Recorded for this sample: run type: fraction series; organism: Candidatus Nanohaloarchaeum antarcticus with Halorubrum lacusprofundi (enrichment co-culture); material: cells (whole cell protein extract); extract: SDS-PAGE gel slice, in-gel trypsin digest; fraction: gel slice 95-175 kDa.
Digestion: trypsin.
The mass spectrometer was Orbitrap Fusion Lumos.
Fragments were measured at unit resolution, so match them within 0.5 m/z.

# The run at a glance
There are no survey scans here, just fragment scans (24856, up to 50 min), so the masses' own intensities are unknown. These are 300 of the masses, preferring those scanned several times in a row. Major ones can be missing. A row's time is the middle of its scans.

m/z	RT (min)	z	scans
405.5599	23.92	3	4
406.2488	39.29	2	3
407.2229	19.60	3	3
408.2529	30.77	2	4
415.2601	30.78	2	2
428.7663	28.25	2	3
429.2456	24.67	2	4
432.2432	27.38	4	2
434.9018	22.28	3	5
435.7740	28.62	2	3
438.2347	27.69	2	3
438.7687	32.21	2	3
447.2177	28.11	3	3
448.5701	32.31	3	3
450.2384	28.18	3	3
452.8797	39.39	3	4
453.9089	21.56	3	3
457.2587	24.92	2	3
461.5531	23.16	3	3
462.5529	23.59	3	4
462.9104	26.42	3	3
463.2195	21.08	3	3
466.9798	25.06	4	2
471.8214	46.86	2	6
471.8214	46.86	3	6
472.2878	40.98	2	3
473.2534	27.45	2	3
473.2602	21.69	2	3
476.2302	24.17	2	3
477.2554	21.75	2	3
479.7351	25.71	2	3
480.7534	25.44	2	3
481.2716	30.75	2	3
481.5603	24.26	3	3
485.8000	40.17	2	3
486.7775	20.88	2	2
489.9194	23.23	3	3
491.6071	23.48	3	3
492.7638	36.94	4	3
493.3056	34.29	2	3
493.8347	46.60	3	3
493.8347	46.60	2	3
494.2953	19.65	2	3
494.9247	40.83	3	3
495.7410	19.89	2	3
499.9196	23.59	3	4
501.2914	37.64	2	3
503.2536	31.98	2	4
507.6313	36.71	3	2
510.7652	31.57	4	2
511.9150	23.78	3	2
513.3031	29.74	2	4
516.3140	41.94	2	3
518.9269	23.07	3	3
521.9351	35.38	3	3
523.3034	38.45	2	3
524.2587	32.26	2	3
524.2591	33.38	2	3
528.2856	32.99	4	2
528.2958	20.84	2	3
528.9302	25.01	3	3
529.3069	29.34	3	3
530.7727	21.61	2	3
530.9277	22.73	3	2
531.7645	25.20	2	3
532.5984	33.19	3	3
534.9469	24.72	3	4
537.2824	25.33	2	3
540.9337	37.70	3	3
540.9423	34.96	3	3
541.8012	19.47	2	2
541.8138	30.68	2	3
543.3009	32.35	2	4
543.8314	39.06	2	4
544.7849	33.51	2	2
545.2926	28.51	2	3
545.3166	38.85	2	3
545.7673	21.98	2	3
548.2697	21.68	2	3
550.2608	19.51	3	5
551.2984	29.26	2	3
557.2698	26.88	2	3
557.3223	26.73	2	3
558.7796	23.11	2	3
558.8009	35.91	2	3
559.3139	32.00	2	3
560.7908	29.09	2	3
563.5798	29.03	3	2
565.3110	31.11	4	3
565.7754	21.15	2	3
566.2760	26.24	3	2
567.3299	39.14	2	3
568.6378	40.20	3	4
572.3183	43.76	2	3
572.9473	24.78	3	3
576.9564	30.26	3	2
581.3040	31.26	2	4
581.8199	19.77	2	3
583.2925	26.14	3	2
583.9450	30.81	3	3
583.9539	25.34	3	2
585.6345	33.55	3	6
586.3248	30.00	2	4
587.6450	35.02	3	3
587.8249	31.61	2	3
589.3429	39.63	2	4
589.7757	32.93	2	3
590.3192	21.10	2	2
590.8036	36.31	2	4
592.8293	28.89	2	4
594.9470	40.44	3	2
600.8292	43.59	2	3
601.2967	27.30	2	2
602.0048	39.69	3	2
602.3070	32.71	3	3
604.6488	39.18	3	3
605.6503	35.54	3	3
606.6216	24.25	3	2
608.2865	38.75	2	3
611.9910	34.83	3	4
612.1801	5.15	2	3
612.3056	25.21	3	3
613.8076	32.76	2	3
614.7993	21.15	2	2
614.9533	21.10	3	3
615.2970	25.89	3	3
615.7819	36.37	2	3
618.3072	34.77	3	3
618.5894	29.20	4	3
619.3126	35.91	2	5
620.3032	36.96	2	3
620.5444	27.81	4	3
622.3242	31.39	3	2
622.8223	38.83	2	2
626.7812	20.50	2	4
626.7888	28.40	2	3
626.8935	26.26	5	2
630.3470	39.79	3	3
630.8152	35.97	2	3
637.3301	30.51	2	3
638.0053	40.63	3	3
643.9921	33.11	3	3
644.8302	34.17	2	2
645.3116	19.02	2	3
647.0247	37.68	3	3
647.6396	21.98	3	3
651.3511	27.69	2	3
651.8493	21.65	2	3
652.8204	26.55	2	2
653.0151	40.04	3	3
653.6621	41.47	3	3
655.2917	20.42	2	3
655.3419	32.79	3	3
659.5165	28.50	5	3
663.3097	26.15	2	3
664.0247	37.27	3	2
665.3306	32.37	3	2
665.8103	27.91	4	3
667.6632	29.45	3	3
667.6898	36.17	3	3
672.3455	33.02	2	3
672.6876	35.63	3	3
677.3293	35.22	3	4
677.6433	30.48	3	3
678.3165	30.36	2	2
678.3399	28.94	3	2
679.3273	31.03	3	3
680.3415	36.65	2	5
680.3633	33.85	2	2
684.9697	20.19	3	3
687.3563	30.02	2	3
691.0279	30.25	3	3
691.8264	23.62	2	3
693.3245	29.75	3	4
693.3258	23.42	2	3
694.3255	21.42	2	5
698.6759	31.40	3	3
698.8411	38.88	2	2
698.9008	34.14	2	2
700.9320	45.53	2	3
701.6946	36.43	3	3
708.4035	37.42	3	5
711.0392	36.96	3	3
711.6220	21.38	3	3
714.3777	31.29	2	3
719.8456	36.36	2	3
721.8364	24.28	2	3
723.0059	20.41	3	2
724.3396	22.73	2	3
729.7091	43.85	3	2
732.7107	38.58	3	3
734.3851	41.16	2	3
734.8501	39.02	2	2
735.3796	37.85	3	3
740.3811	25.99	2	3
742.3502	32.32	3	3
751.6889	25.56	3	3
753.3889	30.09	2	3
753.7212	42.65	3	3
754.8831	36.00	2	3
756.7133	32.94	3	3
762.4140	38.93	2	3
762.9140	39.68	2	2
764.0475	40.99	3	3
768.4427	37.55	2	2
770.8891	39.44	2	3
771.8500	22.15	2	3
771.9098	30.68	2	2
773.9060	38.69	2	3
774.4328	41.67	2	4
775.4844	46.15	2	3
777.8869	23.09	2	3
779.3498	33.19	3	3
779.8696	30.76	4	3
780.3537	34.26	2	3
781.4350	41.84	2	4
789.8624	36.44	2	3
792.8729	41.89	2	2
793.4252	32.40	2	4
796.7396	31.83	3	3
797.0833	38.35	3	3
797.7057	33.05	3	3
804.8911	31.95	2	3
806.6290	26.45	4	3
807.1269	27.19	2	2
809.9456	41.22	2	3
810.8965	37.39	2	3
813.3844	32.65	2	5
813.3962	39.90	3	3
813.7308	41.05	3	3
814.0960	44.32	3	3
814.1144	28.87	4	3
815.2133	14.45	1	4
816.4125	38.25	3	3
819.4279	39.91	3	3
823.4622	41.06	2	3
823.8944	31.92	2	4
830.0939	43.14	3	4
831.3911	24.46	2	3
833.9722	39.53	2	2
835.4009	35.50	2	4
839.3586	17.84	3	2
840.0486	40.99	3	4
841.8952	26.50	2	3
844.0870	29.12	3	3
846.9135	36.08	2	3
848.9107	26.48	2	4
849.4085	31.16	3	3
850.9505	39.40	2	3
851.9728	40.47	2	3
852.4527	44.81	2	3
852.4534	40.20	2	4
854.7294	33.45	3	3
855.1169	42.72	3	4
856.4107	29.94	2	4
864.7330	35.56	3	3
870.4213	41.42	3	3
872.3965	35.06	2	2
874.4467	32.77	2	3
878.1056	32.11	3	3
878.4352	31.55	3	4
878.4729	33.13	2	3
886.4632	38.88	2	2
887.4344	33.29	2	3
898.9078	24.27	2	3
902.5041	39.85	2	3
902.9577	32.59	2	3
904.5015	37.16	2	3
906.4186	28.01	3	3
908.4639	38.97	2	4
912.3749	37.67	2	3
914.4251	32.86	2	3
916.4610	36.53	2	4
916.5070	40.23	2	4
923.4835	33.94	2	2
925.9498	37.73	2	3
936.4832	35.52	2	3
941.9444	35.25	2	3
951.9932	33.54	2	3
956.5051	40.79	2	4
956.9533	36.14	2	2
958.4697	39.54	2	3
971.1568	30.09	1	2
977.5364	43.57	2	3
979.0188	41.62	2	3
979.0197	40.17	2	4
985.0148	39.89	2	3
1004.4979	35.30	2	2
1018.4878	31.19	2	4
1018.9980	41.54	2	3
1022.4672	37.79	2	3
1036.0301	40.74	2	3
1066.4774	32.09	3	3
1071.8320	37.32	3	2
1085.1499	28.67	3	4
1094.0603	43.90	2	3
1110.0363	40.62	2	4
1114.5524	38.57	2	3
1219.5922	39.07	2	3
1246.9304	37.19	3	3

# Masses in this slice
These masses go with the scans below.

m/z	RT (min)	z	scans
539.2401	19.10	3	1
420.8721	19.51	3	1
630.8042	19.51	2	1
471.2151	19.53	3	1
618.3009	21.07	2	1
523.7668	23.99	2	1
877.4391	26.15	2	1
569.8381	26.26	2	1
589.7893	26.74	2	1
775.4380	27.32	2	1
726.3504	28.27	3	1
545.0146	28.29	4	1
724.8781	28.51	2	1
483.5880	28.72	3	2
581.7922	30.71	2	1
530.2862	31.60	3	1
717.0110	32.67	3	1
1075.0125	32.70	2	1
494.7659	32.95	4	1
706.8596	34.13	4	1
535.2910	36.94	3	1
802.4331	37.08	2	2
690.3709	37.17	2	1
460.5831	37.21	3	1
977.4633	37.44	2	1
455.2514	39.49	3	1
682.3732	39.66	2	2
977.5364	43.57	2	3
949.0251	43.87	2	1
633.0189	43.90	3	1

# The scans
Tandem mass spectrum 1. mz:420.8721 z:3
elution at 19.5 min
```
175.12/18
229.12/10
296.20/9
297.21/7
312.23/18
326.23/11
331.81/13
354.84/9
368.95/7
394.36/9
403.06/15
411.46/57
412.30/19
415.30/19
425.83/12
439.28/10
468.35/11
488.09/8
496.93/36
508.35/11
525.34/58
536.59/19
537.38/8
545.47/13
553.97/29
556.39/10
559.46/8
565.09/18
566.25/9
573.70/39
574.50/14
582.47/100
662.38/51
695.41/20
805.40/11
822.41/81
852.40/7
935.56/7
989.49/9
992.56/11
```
Proposed peptides:
1. PGNGIC(cam)HNVHR [99%]
Explained peaks: y1 (175.12), y2 (312.23), b4 (326.23), y5^2 or y8^3 (331.81), b7^2 (368.95), y3 or y6^2 (411.46), p-18^3 (415.30), b8^2 (425.83), b5 (439.28), y7^2 (468.35), y8^2 (496.93), y4-17 (508.35), y4 (525.34), y9^2 (553.97), y10^2 (582.47), y5 (662.38), y6-17 (805.40), y6 (822.41), y7 (935.56), y8 (992.56)

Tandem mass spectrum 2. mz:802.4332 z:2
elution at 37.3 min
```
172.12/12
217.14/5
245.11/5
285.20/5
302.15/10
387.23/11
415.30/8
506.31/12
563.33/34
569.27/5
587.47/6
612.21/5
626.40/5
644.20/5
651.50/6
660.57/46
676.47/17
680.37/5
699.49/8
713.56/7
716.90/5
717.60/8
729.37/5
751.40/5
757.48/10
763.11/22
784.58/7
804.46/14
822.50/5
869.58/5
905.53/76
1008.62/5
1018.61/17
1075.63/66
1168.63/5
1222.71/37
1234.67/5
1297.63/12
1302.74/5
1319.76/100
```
Proposed peptides:
1. GNLPFGITQIGPAYR [99%]
Explained peaks: b2 (172.12), b3 (285.20), y4 (506.31), y5 (563.33), b6-17 (569.27), y12-18^2 (651.50), y12^2 (660.57), y6 (676.47), b7 (699.49), y13^2 (716.90), y7 (804.46), y8 (905.53), y9 (1018.61), y10 (1075.63), y11 (1222.71), y12-17 (1302.74), y12 (1319.76)

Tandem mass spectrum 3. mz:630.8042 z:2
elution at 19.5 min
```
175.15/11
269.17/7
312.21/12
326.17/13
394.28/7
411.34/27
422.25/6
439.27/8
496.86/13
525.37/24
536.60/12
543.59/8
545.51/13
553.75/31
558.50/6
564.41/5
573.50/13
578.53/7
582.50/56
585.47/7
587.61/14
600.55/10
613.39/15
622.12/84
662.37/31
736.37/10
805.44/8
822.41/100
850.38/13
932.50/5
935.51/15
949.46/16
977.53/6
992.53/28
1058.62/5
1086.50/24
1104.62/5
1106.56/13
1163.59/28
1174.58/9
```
The same neutral mass as scan 1, at another charge and at about the same time. Recurring here: that scan's y4, y5, y6, y7, y8, y8^2, y9^2 and y10^2.
Proposed peptides:
1. PGNGIC(cam)HNVHR [99%]
Explained peaks: y1 (175.15), b3 (269.17), y2 (312.21), b4 (326.17), y3-17 (394.28), y3 (411.34), b5-17 (422.25), b5 (439.27), y8^2 (496.86), y4 (525.37), y9^2 (553.75), y10^2 (582.50), p-18^2 (622.12), y5 (662.37), b7 (736.37), y6-17 (805.44), y6 (822.41), b8 (850.38), b9-17 (932.50), y7 (935.51), b9 (949.46), y8 (992.53), a10 (1058.62), b10 (1086.50), y9 (1106.56), y10 (1163.59)

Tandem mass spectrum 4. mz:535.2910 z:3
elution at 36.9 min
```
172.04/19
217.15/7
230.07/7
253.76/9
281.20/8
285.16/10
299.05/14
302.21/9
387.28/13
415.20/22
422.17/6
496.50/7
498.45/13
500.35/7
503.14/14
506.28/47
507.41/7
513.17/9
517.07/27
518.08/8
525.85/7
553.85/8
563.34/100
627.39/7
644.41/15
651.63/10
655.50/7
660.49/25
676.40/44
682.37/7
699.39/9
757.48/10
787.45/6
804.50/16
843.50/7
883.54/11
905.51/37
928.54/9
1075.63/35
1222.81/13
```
The same neutral mass as scan 2, at another charge and at about the same time. Shared peaks include that scan's y4, y5, y6, y7, y8, y10, y11 and y12^2.
Proposed peptides:
1. GNLPFGITQIGPAYR [99%]
Explained peaks: b2 (172.04), y4^2 (253.76), b3 (285.16), y4 (506.28), y4 isotope (507.41), y5 (563.34), y12^2 (660.49), y6 (676.40), b7-17 (682.37), b7 (699.39), y7-17 (787.45), y7 (804.50), y8 (905.51), b9 (928.54), y10 (1075.63), y11 (1222.81)

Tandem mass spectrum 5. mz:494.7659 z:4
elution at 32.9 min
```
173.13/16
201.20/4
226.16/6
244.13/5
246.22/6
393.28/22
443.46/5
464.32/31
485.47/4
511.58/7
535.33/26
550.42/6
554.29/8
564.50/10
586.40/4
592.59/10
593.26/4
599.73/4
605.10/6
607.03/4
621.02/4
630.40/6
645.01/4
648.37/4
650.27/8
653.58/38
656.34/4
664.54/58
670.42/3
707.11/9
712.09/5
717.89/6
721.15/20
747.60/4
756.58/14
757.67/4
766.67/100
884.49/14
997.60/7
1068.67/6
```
Proposed peptides:
1. SLDKPEPFRQELAAFAR via the M+1 peak [99%]
Explained peaks: a2 (173.13), b2 (201.20), y2 (246.22), y3 (393.28), y4 (464.32), y5 (535.33), y15^3 (592.59), y10^2 (605.10), y6 (648.37), y11^2 (653.58), b11^2 (664.54), b6 (670.42), b12-18^2 (712.09), y12^2 (717.89), b12^2 (721.15), b13-18^2 (747.60), b13^2 (756.58), y13^2 (766.67)

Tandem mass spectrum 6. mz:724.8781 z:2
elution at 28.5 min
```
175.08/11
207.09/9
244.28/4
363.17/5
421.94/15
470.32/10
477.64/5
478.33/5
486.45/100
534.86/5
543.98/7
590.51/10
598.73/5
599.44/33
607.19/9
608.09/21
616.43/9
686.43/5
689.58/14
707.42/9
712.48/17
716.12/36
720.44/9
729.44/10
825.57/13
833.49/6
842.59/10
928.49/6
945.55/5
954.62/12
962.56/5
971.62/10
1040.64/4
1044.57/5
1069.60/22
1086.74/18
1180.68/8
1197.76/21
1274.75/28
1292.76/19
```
Proposed peptides:
1. AYQDELIEGVRR [99%]
Explained peaks: y1 (175.08), a2 (207.09), b3 (363.17), y7^2 (421.94), y4-17 (470.32), b4 (478.33), y8^2 (486.45), y9-18^2 (534.86), y9^2 (543.98), b5-17 (590.51), b5 (607.19), y10^2 (608.09), y5 (616.43), y11^2 (689.58), y6-17 (712.48), p-18^2 (716.12), b6 (720.44), y6 (729.44), y7-17 (825.57), b7 (833.49), y7 (842.59), b8-17 (945.55), y8-17 (954.62), b8 (962.56), y8 (971.62), y9-17 (1069.60), y9 (1086.74), y10-17 (1197.76), b11 (1274.75)

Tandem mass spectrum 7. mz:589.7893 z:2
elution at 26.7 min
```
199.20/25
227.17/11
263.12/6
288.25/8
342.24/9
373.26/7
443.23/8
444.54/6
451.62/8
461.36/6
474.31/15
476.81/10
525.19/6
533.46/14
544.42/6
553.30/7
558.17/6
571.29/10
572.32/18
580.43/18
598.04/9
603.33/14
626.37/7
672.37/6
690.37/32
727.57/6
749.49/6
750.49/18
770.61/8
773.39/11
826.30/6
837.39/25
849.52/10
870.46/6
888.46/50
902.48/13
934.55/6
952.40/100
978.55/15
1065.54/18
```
Proposed peptides:
1. LLDM(ox)SEGEIR [99%]
Explained peaks: a2 (199.20), b2 (227.17), y2 (288.25), b3 (342.24), a4 (461.36), y4 (474.31), y8^2 (476.81), y9^2 (533.46), b5-18 (558.17), y5 (603.33), y6-18 (672.37), y6 (690.37), y7 (837.39), y8-18 (934.55), y8 (952.40), y9 (1065.54)

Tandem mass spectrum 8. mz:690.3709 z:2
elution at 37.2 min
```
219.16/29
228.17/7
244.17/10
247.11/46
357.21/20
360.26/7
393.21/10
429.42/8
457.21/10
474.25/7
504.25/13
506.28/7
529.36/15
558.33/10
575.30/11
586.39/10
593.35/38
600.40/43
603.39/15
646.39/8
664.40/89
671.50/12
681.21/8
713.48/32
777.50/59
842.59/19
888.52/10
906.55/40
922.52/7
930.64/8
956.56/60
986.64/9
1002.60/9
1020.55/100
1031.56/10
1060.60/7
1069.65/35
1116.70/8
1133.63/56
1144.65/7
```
Proposed peptides:
1. VFINEIASLAM(ox)R [99%]
Explained peaks: a2 (219.16), b2 (247.11), b3 (360.26), y3 (393.21), b4-17 (457.21), b4 (474.25), y4 (506.28), y10-18^2 (558.33), y5-18 or a5 (575.30), b5-17 (586.39), y5 (593.35), b5 (603.39), y6-18 (646.39), y6 (664.40), p-18^2 (681.21), y7 (777.50), y8-18 (888.52), y8 (906.55), y9-18 (1002.60), y9 (1020.55), y10-17 (1116.70), y10 (1133.63)

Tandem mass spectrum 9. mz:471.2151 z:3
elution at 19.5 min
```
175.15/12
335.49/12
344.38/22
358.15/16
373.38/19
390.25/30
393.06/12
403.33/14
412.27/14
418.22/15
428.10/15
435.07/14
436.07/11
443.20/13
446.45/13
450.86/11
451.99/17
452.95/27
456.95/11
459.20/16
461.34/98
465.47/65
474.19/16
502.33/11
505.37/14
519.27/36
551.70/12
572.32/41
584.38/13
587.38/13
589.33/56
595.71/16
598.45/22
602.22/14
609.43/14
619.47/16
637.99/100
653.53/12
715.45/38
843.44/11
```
Proposed peptides:
1. HGDRNNEDALDR [99%]
Explained peaks: y1 (175.15), y3 (403.33), b7^2 (412.27), p-18^3 (465.47), y4 or y8^2 (474.19), b9^2 (505.37), y9^2 (551.70), y5-17 (572.32), y5 (589.33), y10^2 (609.43), b11^2 (619.47), y11^2 (637.99)

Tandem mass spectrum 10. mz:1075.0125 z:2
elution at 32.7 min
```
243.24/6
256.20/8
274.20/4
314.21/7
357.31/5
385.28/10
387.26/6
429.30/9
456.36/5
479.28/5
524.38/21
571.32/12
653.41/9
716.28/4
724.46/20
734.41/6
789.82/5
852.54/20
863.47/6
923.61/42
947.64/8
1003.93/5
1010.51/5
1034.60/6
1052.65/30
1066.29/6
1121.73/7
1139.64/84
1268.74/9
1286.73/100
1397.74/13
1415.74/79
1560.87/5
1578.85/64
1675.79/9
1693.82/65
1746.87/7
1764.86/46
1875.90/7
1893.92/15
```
Proposed peptides:
1. AALEADYEFSEAQAEHIVR [99%]
Explained peaks: b3 (256.20), y2 (274.20), a4 (357.31), b4 (385.28), y3 (387.26), b5 (456.36), y4 (524.38), b6 (571.32), y5 (653.41), b7-18 (716.28), y6 (724.46), b7 (734.41), y13^2 (789.82), y7 (852.54), b8 (863.47), y8 (923.61), y16^2 (947.64), y17^2 (1003.93), b9 (1010.51), y9-18 (1034.60), y9 (1052.65), p-18^2 (1066.29), y10-18 (1121.73), y10 (1139.64), y11-18 (1268.74), y11 (1286.73), y12-18 (1397.74), y12 (1415.74), y13-18 (1560.87), y13 (1578.85), y14-18 (1675.79), y14 (1693.82), y15-18 (1746.87), y15 (1764.86), y16 (1893.92)

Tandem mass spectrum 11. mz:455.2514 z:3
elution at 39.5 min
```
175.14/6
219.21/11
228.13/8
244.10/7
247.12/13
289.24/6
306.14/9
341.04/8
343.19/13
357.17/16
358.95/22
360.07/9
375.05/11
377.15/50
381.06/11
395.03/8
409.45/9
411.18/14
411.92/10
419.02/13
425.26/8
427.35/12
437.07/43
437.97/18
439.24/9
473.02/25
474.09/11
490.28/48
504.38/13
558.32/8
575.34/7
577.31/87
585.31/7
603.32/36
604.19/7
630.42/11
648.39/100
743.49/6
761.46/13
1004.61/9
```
Compared with scan 8, this peptide measures about 15.99 Da lighter. Shared peaks include scan 8's b2 and b5. Shifted by that mass: scan 8's y3 to 377.15, y4 to 490.28, y5 to 577.31, y6 to 648.39, y7 to 761.46.
Proposed peptides:
1. VFINEIASLAMR [99%]
Explained peaks: y1 (175.14), a2 (219.21), b2 (247.12), y2 (306.14), b6^2 (358.95), y3 (377.15), y7^2 (381.06), y4 (490.28), a5 (575.34), y5 (577.31), b5-18 (585.31), b5 (603.32), b5 isotope (604.19), y6 (648.39), y7-18 (743.49), y7 (761.46), y9 (1004.61)

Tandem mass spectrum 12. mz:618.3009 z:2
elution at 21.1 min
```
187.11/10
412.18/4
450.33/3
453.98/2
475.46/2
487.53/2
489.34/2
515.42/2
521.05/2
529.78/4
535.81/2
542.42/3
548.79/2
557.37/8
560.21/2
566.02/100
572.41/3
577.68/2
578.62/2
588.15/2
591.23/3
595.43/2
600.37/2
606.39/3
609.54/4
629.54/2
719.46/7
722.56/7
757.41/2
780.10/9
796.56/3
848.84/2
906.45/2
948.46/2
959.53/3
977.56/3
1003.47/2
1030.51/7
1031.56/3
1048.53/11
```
Proposed peptides: unassigned

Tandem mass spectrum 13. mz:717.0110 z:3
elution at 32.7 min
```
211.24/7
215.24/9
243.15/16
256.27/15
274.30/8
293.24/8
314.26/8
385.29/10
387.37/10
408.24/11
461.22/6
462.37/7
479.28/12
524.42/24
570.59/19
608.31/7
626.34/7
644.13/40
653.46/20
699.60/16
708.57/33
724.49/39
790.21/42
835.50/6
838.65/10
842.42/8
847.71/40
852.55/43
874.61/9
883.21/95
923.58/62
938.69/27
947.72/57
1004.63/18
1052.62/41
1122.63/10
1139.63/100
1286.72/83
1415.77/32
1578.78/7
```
The same neutral mass as scan 10, at another charge and at about the same time. Shared peaks include that scan's y8, y9, y10, y11, y12, y13, y13^2 and y16^2.
Proposed peptides:
1. AALEADYEFSEAQAEHIVR [99%]
Explained peaks: b3 (256.27), y2 (274.30), b4 (385.29), y3 (387.37), y8^2 (462.37), y4 (524.42), y10^2 (570.59), y11^2 (644.13), y5 (653.46), y12-18^2 (699.60), y12^2 (708.57), y6 (724.49), y13^2 (790.21), y14-18^2 (838.65), y14^2 (847.71), y7 (852.55), y15^2 (883.21), y8 (923.58), b17^2 or y16-18^2 (938.69), y16^2 (947.72), y9 (1052.62), y10-17 (1122.63), y10 (1139.63), y11 (1286.72), y12 (1415.77), y13 (1578.78)

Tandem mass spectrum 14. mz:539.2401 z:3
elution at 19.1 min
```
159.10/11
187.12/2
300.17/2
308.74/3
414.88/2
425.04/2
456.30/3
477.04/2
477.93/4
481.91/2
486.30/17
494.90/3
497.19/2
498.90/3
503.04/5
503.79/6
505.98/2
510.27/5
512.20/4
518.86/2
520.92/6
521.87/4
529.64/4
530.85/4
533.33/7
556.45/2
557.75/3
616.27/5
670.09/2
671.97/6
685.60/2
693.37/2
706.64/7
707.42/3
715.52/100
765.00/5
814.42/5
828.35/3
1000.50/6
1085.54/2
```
Proposed peptides:
1. SVSTRPC(cam)PDC(cam)HGSR [99%]
Explained peaks: a2 (159.10), b2 (187.12), y5^2 (308.74), y4 (456.30), y8^2 (494.90), y5 (616.27), y11^2 (671.97), y12^2 (715.52), y13^2 (765.00), y7 (828.35), b9 (1000.50), y9 (1085.54)

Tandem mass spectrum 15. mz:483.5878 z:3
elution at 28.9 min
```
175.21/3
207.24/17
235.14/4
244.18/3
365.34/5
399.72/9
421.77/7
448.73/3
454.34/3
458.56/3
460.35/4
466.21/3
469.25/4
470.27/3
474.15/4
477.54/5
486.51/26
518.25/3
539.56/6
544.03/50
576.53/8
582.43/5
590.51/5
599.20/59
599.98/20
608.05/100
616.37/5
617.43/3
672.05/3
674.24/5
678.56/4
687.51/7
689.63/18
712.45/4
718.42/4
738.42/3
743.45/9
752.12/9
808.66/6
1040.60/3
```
Same neutral mass as scan 6, in a different charge state and at about the same time. Shared peaks include that scan's y1, y5, y7^2, y8^2, y9^2, y10^2 and y11^2.
Proposed peptides:
1. AYQDELIEGVRR [99%]
Explained peaks: y1 (175.21), a2 (207.24), b2 (235.14), y6^2 (365.34), y10-18^3 (399.72), y7^2 (421.77), y4-18 (469.25), y8^2 (486.51), y9^2 (544.03), y10^2 (608.05), y5 (616.37), y11^2 (689.63), y6-17 (712.45)

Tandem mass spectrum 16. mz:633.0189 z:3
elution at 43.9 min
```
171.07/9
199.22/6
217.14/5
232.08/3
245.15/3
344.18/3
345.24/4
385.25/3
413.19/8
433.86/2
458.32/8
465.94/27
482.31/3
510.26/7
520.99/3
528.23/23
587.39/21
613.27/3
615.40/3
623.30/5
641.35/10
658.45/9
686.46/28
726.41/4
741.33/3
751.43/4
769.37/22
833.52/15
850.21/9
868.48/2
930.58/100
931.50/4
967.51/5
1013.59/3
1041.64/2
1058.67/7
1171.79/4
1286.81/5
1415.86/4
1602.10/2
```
Proposed peptides:
1. VVPSVEDLQPFVELIGR [99%]
Explained peaks: a2 (171.07), b2 (199.22), y2 (232.08), y3 (345.24), y4 (458.32), y8^2 (465.94), b5 (482.31), y9-18^2 (520.99), y5 (587.39), y6 (686.46), b7 (726.41), y7 (833.52), y15^2 (850.21), y8 (930.58), y8 isotope (931.50), b9 (967.51), y9-17 (1041.64), y9 (1058.67), y10 (1171.79), y11 (1286.81), y12 (1415.86)

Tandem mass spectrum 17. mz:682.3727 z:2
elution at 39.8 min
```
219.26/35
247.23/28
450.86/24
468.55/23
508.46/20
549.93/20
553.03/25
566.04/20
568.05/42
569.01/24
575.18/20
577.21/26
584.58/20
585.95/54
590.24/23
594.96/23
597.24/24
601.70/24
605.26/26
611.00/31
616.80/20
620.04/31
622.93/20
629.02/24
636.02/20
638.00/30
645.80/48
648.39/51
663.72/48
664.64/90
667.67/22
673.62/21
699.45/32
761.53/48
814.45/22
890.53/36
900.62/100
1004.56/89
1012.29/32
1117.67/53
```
The same neutral mass as scan 11, at another charge and at about the same time. Recurring here: that scan's b2, y6, y7 and y9.
Proposed peptides:
1. VFINEIASLAMR [99%]
Explained peaks: a2 (219.26), b2 (247.23), y6 (648.39), p-18^2 (673.62), b6-17 (699.45), y7 (761.53), y8 (890.53), y9 (1004.56), y10 (1117.67)

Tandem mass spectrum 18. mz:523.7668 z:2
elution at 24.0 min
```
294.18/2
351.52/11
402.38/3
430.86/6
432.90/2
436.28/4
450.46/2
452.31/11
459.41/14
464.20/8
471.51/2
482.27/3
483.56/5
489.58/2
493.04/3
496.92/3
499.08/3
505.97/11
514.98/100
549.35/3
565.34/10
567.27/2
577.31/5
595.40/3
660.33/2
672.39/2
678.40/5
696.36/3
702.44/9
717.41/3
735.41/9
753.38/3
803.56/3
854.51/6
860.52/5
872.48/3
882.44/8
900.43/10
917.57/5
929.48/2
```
Proposed peptides:
1. EGGTHLTGFK [99%]
Explained peaks: y2 (294.18), y7^2 (402.38), y8^2 (430.86), y4 (452.31), y9^2 (459.41), b5-18 (464.20), b5 (482.27), p-18^2 (514.98), y5 (565.34), b6-18 (577.31), b6 (595.40), b7-18 (678.40), b7 (696.36), y6 (702.44), b8-18 (735.41), b8 (753.38), y7 (803.56), y8 (860.52), a9 (872.48), b9-18 (882.44), b9 (900.43), y9 (917.57)

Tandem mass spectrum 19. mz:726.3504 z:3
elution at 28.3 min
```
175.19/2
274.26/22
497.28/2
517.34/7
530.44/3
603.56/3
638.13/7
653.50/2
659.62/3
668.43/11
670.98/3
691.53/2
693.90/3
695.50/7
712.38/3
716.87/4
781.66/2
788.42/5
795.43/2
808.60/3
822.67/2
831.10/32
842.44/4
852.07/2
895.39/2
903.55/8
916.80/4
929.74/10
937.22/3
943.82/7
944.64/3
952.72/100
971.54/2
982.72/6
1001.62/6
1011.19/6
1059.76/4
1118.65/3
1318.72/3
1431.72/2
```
Proposed peptides:
1. RYPGGQEDRFEIPDQDVR [99%]
Explained peaks: y1 (175.19), y2 (274.26), y4 (517.34), b9^2 (530.44), y10^2 (638.13), b11^2 or b17^3 (668.43), y11^2 (695.50), y6-17 (712.38), b7 (788.42), b14^2 (831.10), y7 (842.44), b8 (903.55), y16^2 (929.74), b16^2 (952.72), y8 (971.54), y17^2 (1011.19), y9 (1118.65), b11-17 (1318.72), b12-17 (1431.72)

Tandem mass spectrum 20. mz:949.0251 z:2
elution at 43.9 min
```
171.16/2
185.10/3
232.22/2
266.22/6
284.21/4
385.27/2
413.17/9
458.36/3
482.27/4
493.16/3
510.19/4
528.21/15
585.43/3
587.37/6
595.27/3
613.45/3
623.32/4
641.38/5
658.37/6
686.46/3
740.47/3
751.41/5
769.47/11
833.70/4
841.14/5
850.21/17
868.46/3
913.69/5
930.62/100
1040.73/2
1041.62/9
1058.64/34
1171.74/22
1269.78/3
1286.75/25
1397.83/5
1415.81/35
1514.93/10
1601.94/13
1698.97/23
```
Same neutral mass as scan 16, in a different charge state and at about the same time. The peaks in common include scan 16's y5, y6, y8, y9, y10, y11, y12 and y15^2.
Proposed peptides:
1. VVPSVEDLQPFVELIGR [99%]
Explained peaks: a2 (171.16), y2 (232.22), y4 (458.36), b5 (482.27), y5 (587.37), y6 (686.46), y15-18^2 (841.14), y15^2 (850.21), y8-17 (913.69), y8 (930.62), y9-18 (1040.73), y9-17 (1041.62), y9 (1058.64), y10 (1171.74), y11-17 (1269.78), y11 (1286.75), y12-18 (1397.83), y12 (1415.81), y13 (1514.93), y14 (1601.94), y15 (1698.97)

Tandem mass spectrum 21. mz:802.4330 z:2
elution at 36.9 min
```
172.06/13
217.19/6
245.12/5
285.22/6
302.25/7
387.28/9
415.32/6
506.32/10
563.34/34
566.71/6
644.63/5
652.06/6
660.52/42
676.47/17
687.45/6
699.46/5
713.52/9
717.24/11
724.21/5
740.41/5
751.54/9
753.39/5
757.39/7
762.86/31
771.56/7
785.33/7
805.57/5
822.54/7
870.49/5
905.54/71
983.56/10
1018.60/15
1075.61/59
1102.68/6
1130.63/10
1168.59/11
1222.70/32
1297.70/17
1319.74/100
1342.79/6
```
Same neutral mass as scan 4, in a different charge state and at about the same time. The peaks in common include that scan's b7, y4, y5, y6, y8, y10, y11 and y12^2.
Proposed peptides:
1. GNLPFGITQIGPAYR [99%]
Explained peaks: b2 (172.06), b3 (285.22), y4 (506.32), y5 (563.34), y12^2 (660.52), y6 (676.47), b7 (699.46), y13^2 (717.24), y8 (905.54), y9 (1018.60), y10 (1075.61), y11 (1222.70), y12 (1319.74)

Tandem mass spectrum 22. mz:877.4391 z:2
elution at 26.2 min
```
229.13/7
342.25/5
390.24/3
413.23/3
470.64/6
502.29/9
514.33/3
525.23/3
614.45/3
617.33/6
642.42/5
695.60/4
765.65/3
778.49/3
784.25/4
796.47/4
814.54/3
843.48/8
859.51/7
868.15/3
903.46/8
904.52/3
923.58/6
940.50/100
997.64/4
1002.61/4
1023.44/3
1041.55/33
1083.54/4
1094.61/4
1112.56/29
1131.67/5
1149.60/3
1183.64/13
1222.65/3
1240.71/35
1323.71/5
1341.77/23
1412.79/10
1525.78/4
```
Proposed peptides:
1. VEIATGAATPPEDQAQR [99%]
Explained peaks: b2 (229.13), b3 (342.25), b4 (413.23), y4 (502.29), b5 (514.33), a7 (614.45), y5 (617.33), b7 (642.42), b9-18 (796.47), b9 (814.54), y7 (843.48), y8-17 (923.58), y8 (940.50), y9-18 (1023.44), y9 (1041.55), y10-18 (1094.61), y10 (1112.56), y11 (1183.64), y12-18 (1222.65), y12 (1240.71), y13-18 (1323.71), y13 (1341.77), y14 (1412.79), y15 (1525.78)

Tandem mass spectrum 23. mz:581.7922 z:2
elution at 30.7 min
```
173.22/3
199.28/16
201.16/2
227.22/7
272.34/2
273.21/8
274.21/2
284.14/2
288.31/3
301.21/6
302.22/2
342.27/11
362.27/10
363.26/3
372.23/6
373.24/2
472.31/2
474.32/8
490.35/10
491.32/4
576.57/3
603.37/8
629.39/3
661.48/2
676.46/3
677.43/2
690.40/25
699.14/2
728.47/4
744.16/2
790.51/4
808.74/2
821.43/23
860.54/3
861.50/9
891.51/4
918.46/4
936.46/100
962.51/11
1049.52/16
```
Compared with scan 7, the neutral mass is about 15.99 Da lighter. Recurring here: that scan's b2, b3, y2, y4, y5 and y6. Shifted by that mass: that scan's y7 to 821.43, y8 to 936.46, y9 to 1049.52.
Proposed peptides:
1. LLDMSEGEIR [99%]
Explained peaks: a2 (199.28), b2 (227.22), y2 (288.31), b3 (342.27), y4 (474.32), y5 (603.37), y6 (690.40), b7-18 (728.47), y7 (821.43), y8-18 (918.46), y8 (936.46), y9 (1049.52)

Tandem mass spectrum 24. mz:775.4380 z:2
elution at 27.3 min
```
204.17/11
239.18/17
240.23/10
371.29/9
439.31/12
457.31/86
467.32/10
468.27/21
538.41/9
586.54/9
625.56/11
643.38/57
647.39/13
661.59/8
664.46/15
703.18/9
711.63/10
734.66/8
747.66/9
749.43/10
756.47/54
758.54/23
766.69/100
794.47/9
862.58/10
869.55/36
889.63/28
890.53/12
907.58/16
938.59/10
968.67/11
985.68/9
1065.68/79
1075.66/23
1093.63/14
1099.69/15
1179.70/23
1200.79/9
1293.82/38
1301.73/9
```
Proposed peptides:
1. QKNNPVLIGEPGVGK [99%]
Explained peaks: y2 (204.17), b2-18 (239.18), b3 (371.29), y5-18 (439.31), y5 (457.31), b4-18 (467.32), b4-17 (468.27), y7 (643.38), y13^2 (647.39), b6-17 (664.46), y14^2 (711.63), y8 (756.47), p-18^2 (766.69), b7 (794.47), y9 (869.55), b8-18 (889.63), b8 (907.58), y10 (968.67), y11 (1065.68), b10-18 (1075.66), b10 (1093.63), y12 (1179.70), y13 (1293.82)

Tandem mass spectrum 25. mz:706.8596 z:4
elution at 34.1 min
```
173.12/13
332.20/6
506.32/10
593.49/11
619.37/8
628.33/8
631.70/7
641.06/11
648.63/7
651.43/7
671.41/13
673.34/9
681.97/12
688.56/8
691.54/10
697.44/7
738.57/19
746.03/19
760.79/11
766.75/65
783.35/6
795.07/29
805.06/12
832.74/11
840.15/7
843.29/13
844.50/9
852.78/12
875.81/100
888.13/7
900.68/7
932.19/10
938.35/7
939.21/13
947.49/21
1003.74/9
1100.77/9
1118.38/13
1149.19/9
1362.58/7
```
Proposed peptides:
1. TVPDDPPKVTAIAGDRDASADLLEAMR [99%]
Explained peaks: a2 (173.12), y4 (506.32), y5 (619.37), b14-17^2 or b14-18^2 (673.34), b14^2 (681.97), y14^2 or y22-18^3 (760.79), y22^3 (766.75), y23^3 (805.06), y24^3 or y16-18^2 (843.29), y16^2 (852.78), y25^3 (875.81), y17^2 (888.13), y18^2 (938.35), y21^2 (1100.77), y22^2 (1149.19)

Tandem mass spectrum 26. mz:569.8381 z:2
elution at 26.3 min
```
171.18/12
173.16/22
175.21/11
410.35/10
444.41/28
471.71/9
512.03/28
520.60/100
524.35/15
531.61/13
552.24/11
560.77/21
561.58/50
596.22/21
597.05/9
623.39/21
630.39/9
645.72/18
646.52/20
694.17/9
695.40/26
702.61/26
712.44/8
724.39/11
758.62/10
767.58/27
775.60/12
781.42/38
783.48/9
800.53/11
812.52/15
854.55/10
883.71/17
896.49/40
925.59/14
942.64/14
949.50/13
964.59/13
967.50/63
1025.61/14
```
Proposed peptides:
1. VPAAAVADRLR [99%]
Explained peaks: y1 (175.21), b5 (410.35), y3 (444.41), y10^2 (520.60), p-18^2 (560.77), y5 (630.39), b8 (695.40), y6-17 (712.44), y7-17 (783.48), y7 (800.53), y8-17 (854.55), y9-17 (925.59), y9 (942.64), b10 (964.59)

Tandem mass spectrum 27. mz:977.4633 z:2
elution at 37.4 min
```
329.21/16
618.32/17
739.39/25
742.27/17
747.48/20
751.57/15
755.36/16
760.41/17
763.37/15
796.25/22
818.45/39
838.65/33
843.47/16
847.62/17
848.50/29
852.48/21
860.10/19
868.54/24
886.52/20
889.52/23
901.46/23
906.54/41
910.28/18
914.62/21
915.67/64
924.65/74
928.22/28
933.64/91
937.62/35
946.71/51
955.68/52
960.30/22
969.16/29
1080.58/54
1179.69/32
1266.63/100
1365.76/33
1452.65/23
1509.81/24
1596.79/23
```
Proposed peptides:
1. EDLSGSVSVFDAEAFAPGR [99%]
Explained peaks: y3 (329.21), y6 (618.32), y7 (747.48), y15^2 (755.36), y8 (818.45), y9 (933.64), y10 (1080.58), y11 (1179.69), y12 (1266.63), y13 (1365.76), y14 (1452.65), y15 (1509.81), y16 (1596.79)

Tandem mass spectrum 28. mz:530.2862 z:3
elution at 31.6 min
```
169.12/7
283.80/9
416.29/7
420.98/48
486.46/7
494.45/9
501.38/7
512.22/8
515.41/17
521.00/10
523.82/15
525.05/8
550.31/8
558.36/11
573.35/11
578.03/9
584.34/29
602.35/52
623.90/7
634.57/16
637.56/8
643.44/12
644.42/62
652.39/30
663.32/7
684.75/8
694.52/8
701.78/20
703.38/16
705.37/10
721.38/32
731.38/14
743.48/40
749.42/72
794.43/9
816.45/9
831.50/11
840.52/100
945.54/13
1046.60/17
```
Proposed peptides:
1. RADGTTFPVEVQIR [99%]
Explained peaks: y3 (416.29), y7^2 (420.98), y8^2 (494.45), b5 (501.38), y4 (515.41), b6-18 (584.34), b6 (602.35), y11^2 (623.90), y5 (644.42), b7-18 (731.38), y6 (743.48), b7 (749.42), y7 (840.52), b9 (945.54)

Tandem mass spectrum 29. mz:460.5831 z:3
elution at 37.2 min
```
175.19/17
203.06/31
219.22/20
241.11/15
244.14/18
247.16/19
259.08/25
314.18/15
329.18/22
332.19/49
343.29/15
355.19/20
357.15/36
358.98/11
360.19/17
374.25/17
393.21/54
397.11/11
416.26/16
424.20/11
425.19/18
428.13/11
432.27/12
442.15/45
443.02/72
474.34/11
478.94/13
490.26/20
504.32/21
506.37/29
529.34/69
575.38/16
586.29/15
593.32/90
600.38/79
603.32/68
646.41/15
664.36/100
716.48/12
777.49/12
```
The same neutral mass as scan 8, at another charge and at about the same time. Shared peaks include scan 8's b2, b3, b4, y3, y4, y5, y6 and y7.
Proposed peptides:
1. VFINEIASLAM(ox)R [99%]
Explained peaks: y1 (175.19), a2 (219.22), b2 (247.16), a3 (332.19), b6^2 (358.98), b3 (360.19), y3 (393.21), b4 (474.34), y4 (506.37), a5 or y5-18 (575.38), b5-17 (586.29), y5 (593.32), b5 or b11^2 (603.32), y6 (664.36), b6 (716.48), y7 (777.49)

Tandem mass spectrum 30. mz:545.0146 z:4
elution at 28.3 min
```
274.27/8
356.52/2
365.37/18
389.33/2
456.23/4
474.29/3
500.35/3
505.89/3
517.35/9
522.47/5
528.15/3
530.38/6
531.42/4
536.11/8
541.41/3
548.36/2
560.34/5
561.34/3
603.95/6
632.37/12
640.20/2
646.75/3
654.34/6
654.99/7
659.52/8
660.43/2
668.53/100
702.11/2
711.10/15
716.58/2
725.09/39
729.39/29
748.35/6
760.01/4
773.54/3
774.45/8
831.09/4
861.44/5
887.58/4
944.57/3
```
Same neutral mass as scan 19, at another charge and at about the same time. The peaks in common include scan 19's b9^2, b14^2, y2 and y4.
Proposed peptides:
1. RYPGGQEDRFEIPDQDVR [99%]
Explained peaks: y2 (274.27), y6^2 (365.37), b4 (474.29), y4-17 (500.35), y4 (517.35), b9^2 (530.38), b10^2 (603.95), y5 (632.37), b11-18^2 or b6 (659.52), b11^2 (668.53), b12^2 (725.09), y6 (729.39), y12^2 (760.01), b13^2 (773.54), b14^2 (831.09)

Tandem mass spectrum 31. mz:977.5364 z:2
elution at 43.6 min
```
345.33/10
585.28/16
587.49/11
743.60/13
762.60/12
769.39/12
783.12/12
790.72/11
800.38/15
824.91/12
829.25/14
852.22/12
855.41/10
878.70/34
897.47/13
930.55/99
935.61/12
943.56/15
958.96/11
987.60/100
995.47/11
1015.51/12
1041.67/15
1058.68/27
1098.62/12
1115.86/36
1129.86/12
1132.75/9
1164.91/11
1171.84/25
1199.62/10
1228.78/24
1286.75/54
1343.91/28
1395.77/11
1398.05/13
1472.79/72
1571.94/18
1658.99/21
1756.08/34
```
Proposed peptides:
1. VVPSVE(cam)DLQPFVELIGR [45%]
2. VVPSVED(cam)LQPFVELIGR [20%]
3. VVPSVEDLQPFVE(cam)LIGR [10%]
4. none of these [25%]
These differ only in where the modification sits.
Explained peaks (top candidate): y3 (345.33), y5 (587.49), y15^2 (878.70), y8 (930.55), y9-17 (1041.67), y9 (1058.68), y10 (1171.84), y11 (1286.75), y12 (1472.79), y13 (1571.94), y14 (1658.99), y15 (1756.08)

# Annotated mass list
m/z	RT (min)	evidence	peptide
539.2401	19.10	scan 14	SVSTRPC(cam)PDC(cam)HGSR
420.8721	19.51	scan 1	PGNGIC(cam)HNVHR
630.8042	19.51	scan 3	PGNGIC(cam)HNVHR
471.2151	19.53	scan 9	HGDRNNEDALDR
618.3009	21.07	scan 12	unassigned
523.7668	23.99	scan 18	EGGTHLTGFK
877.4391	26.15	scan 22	VEIATGAATPPEDQAQR
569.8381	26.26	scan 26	VPAAAVADRLR
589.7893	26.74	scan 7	LLDM(ox)SEGEIR
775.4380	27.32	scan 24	QKNNPVLIGEPGVGK
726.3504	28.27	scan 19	RYPGGQEDRFEIPDQDVR
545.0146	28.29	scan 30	RYPGGQEDRFEIPDQDVR
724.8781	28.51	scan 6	AYQDELIEGVRR
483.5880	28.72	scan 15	AYQDELIEGVRR
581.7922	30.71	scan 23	LLDMSEGEIR
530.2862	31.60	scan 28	RADGTTFPVEVQIR
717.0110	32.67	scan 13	AALEADYEFSEAQAEHIVR
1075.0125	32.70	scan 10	AALEADYEFSEAQAEHIVR
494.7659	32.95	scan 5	SLDKPEPFRQELAAFAR via the M+1 peak
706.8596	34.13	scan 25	TVPDDPPKVTAIAGDRDASADLLEAMR
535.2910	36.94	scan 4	GNLPFGITQIGPAYR
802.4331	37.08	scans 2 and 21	GNLPFGITQIGPAYR
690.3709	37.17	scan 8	VFINEIASLAM(ox)R
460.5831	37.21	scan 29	VFINEIASLAM(ox)R
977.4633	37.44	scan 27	EDLSGSVSVFDAEAFAPGR
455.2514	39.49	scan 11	VFINEIASLAMR
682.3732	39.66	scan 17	VFINEIASLAMR
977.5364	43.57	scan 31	VVPSVE(cam)DLQPFVELIGR (only a guess)
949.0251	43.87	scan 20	VVPSVEDLQPFVELIGR
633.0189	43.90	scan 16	VVPSVEDLQPFVELIGR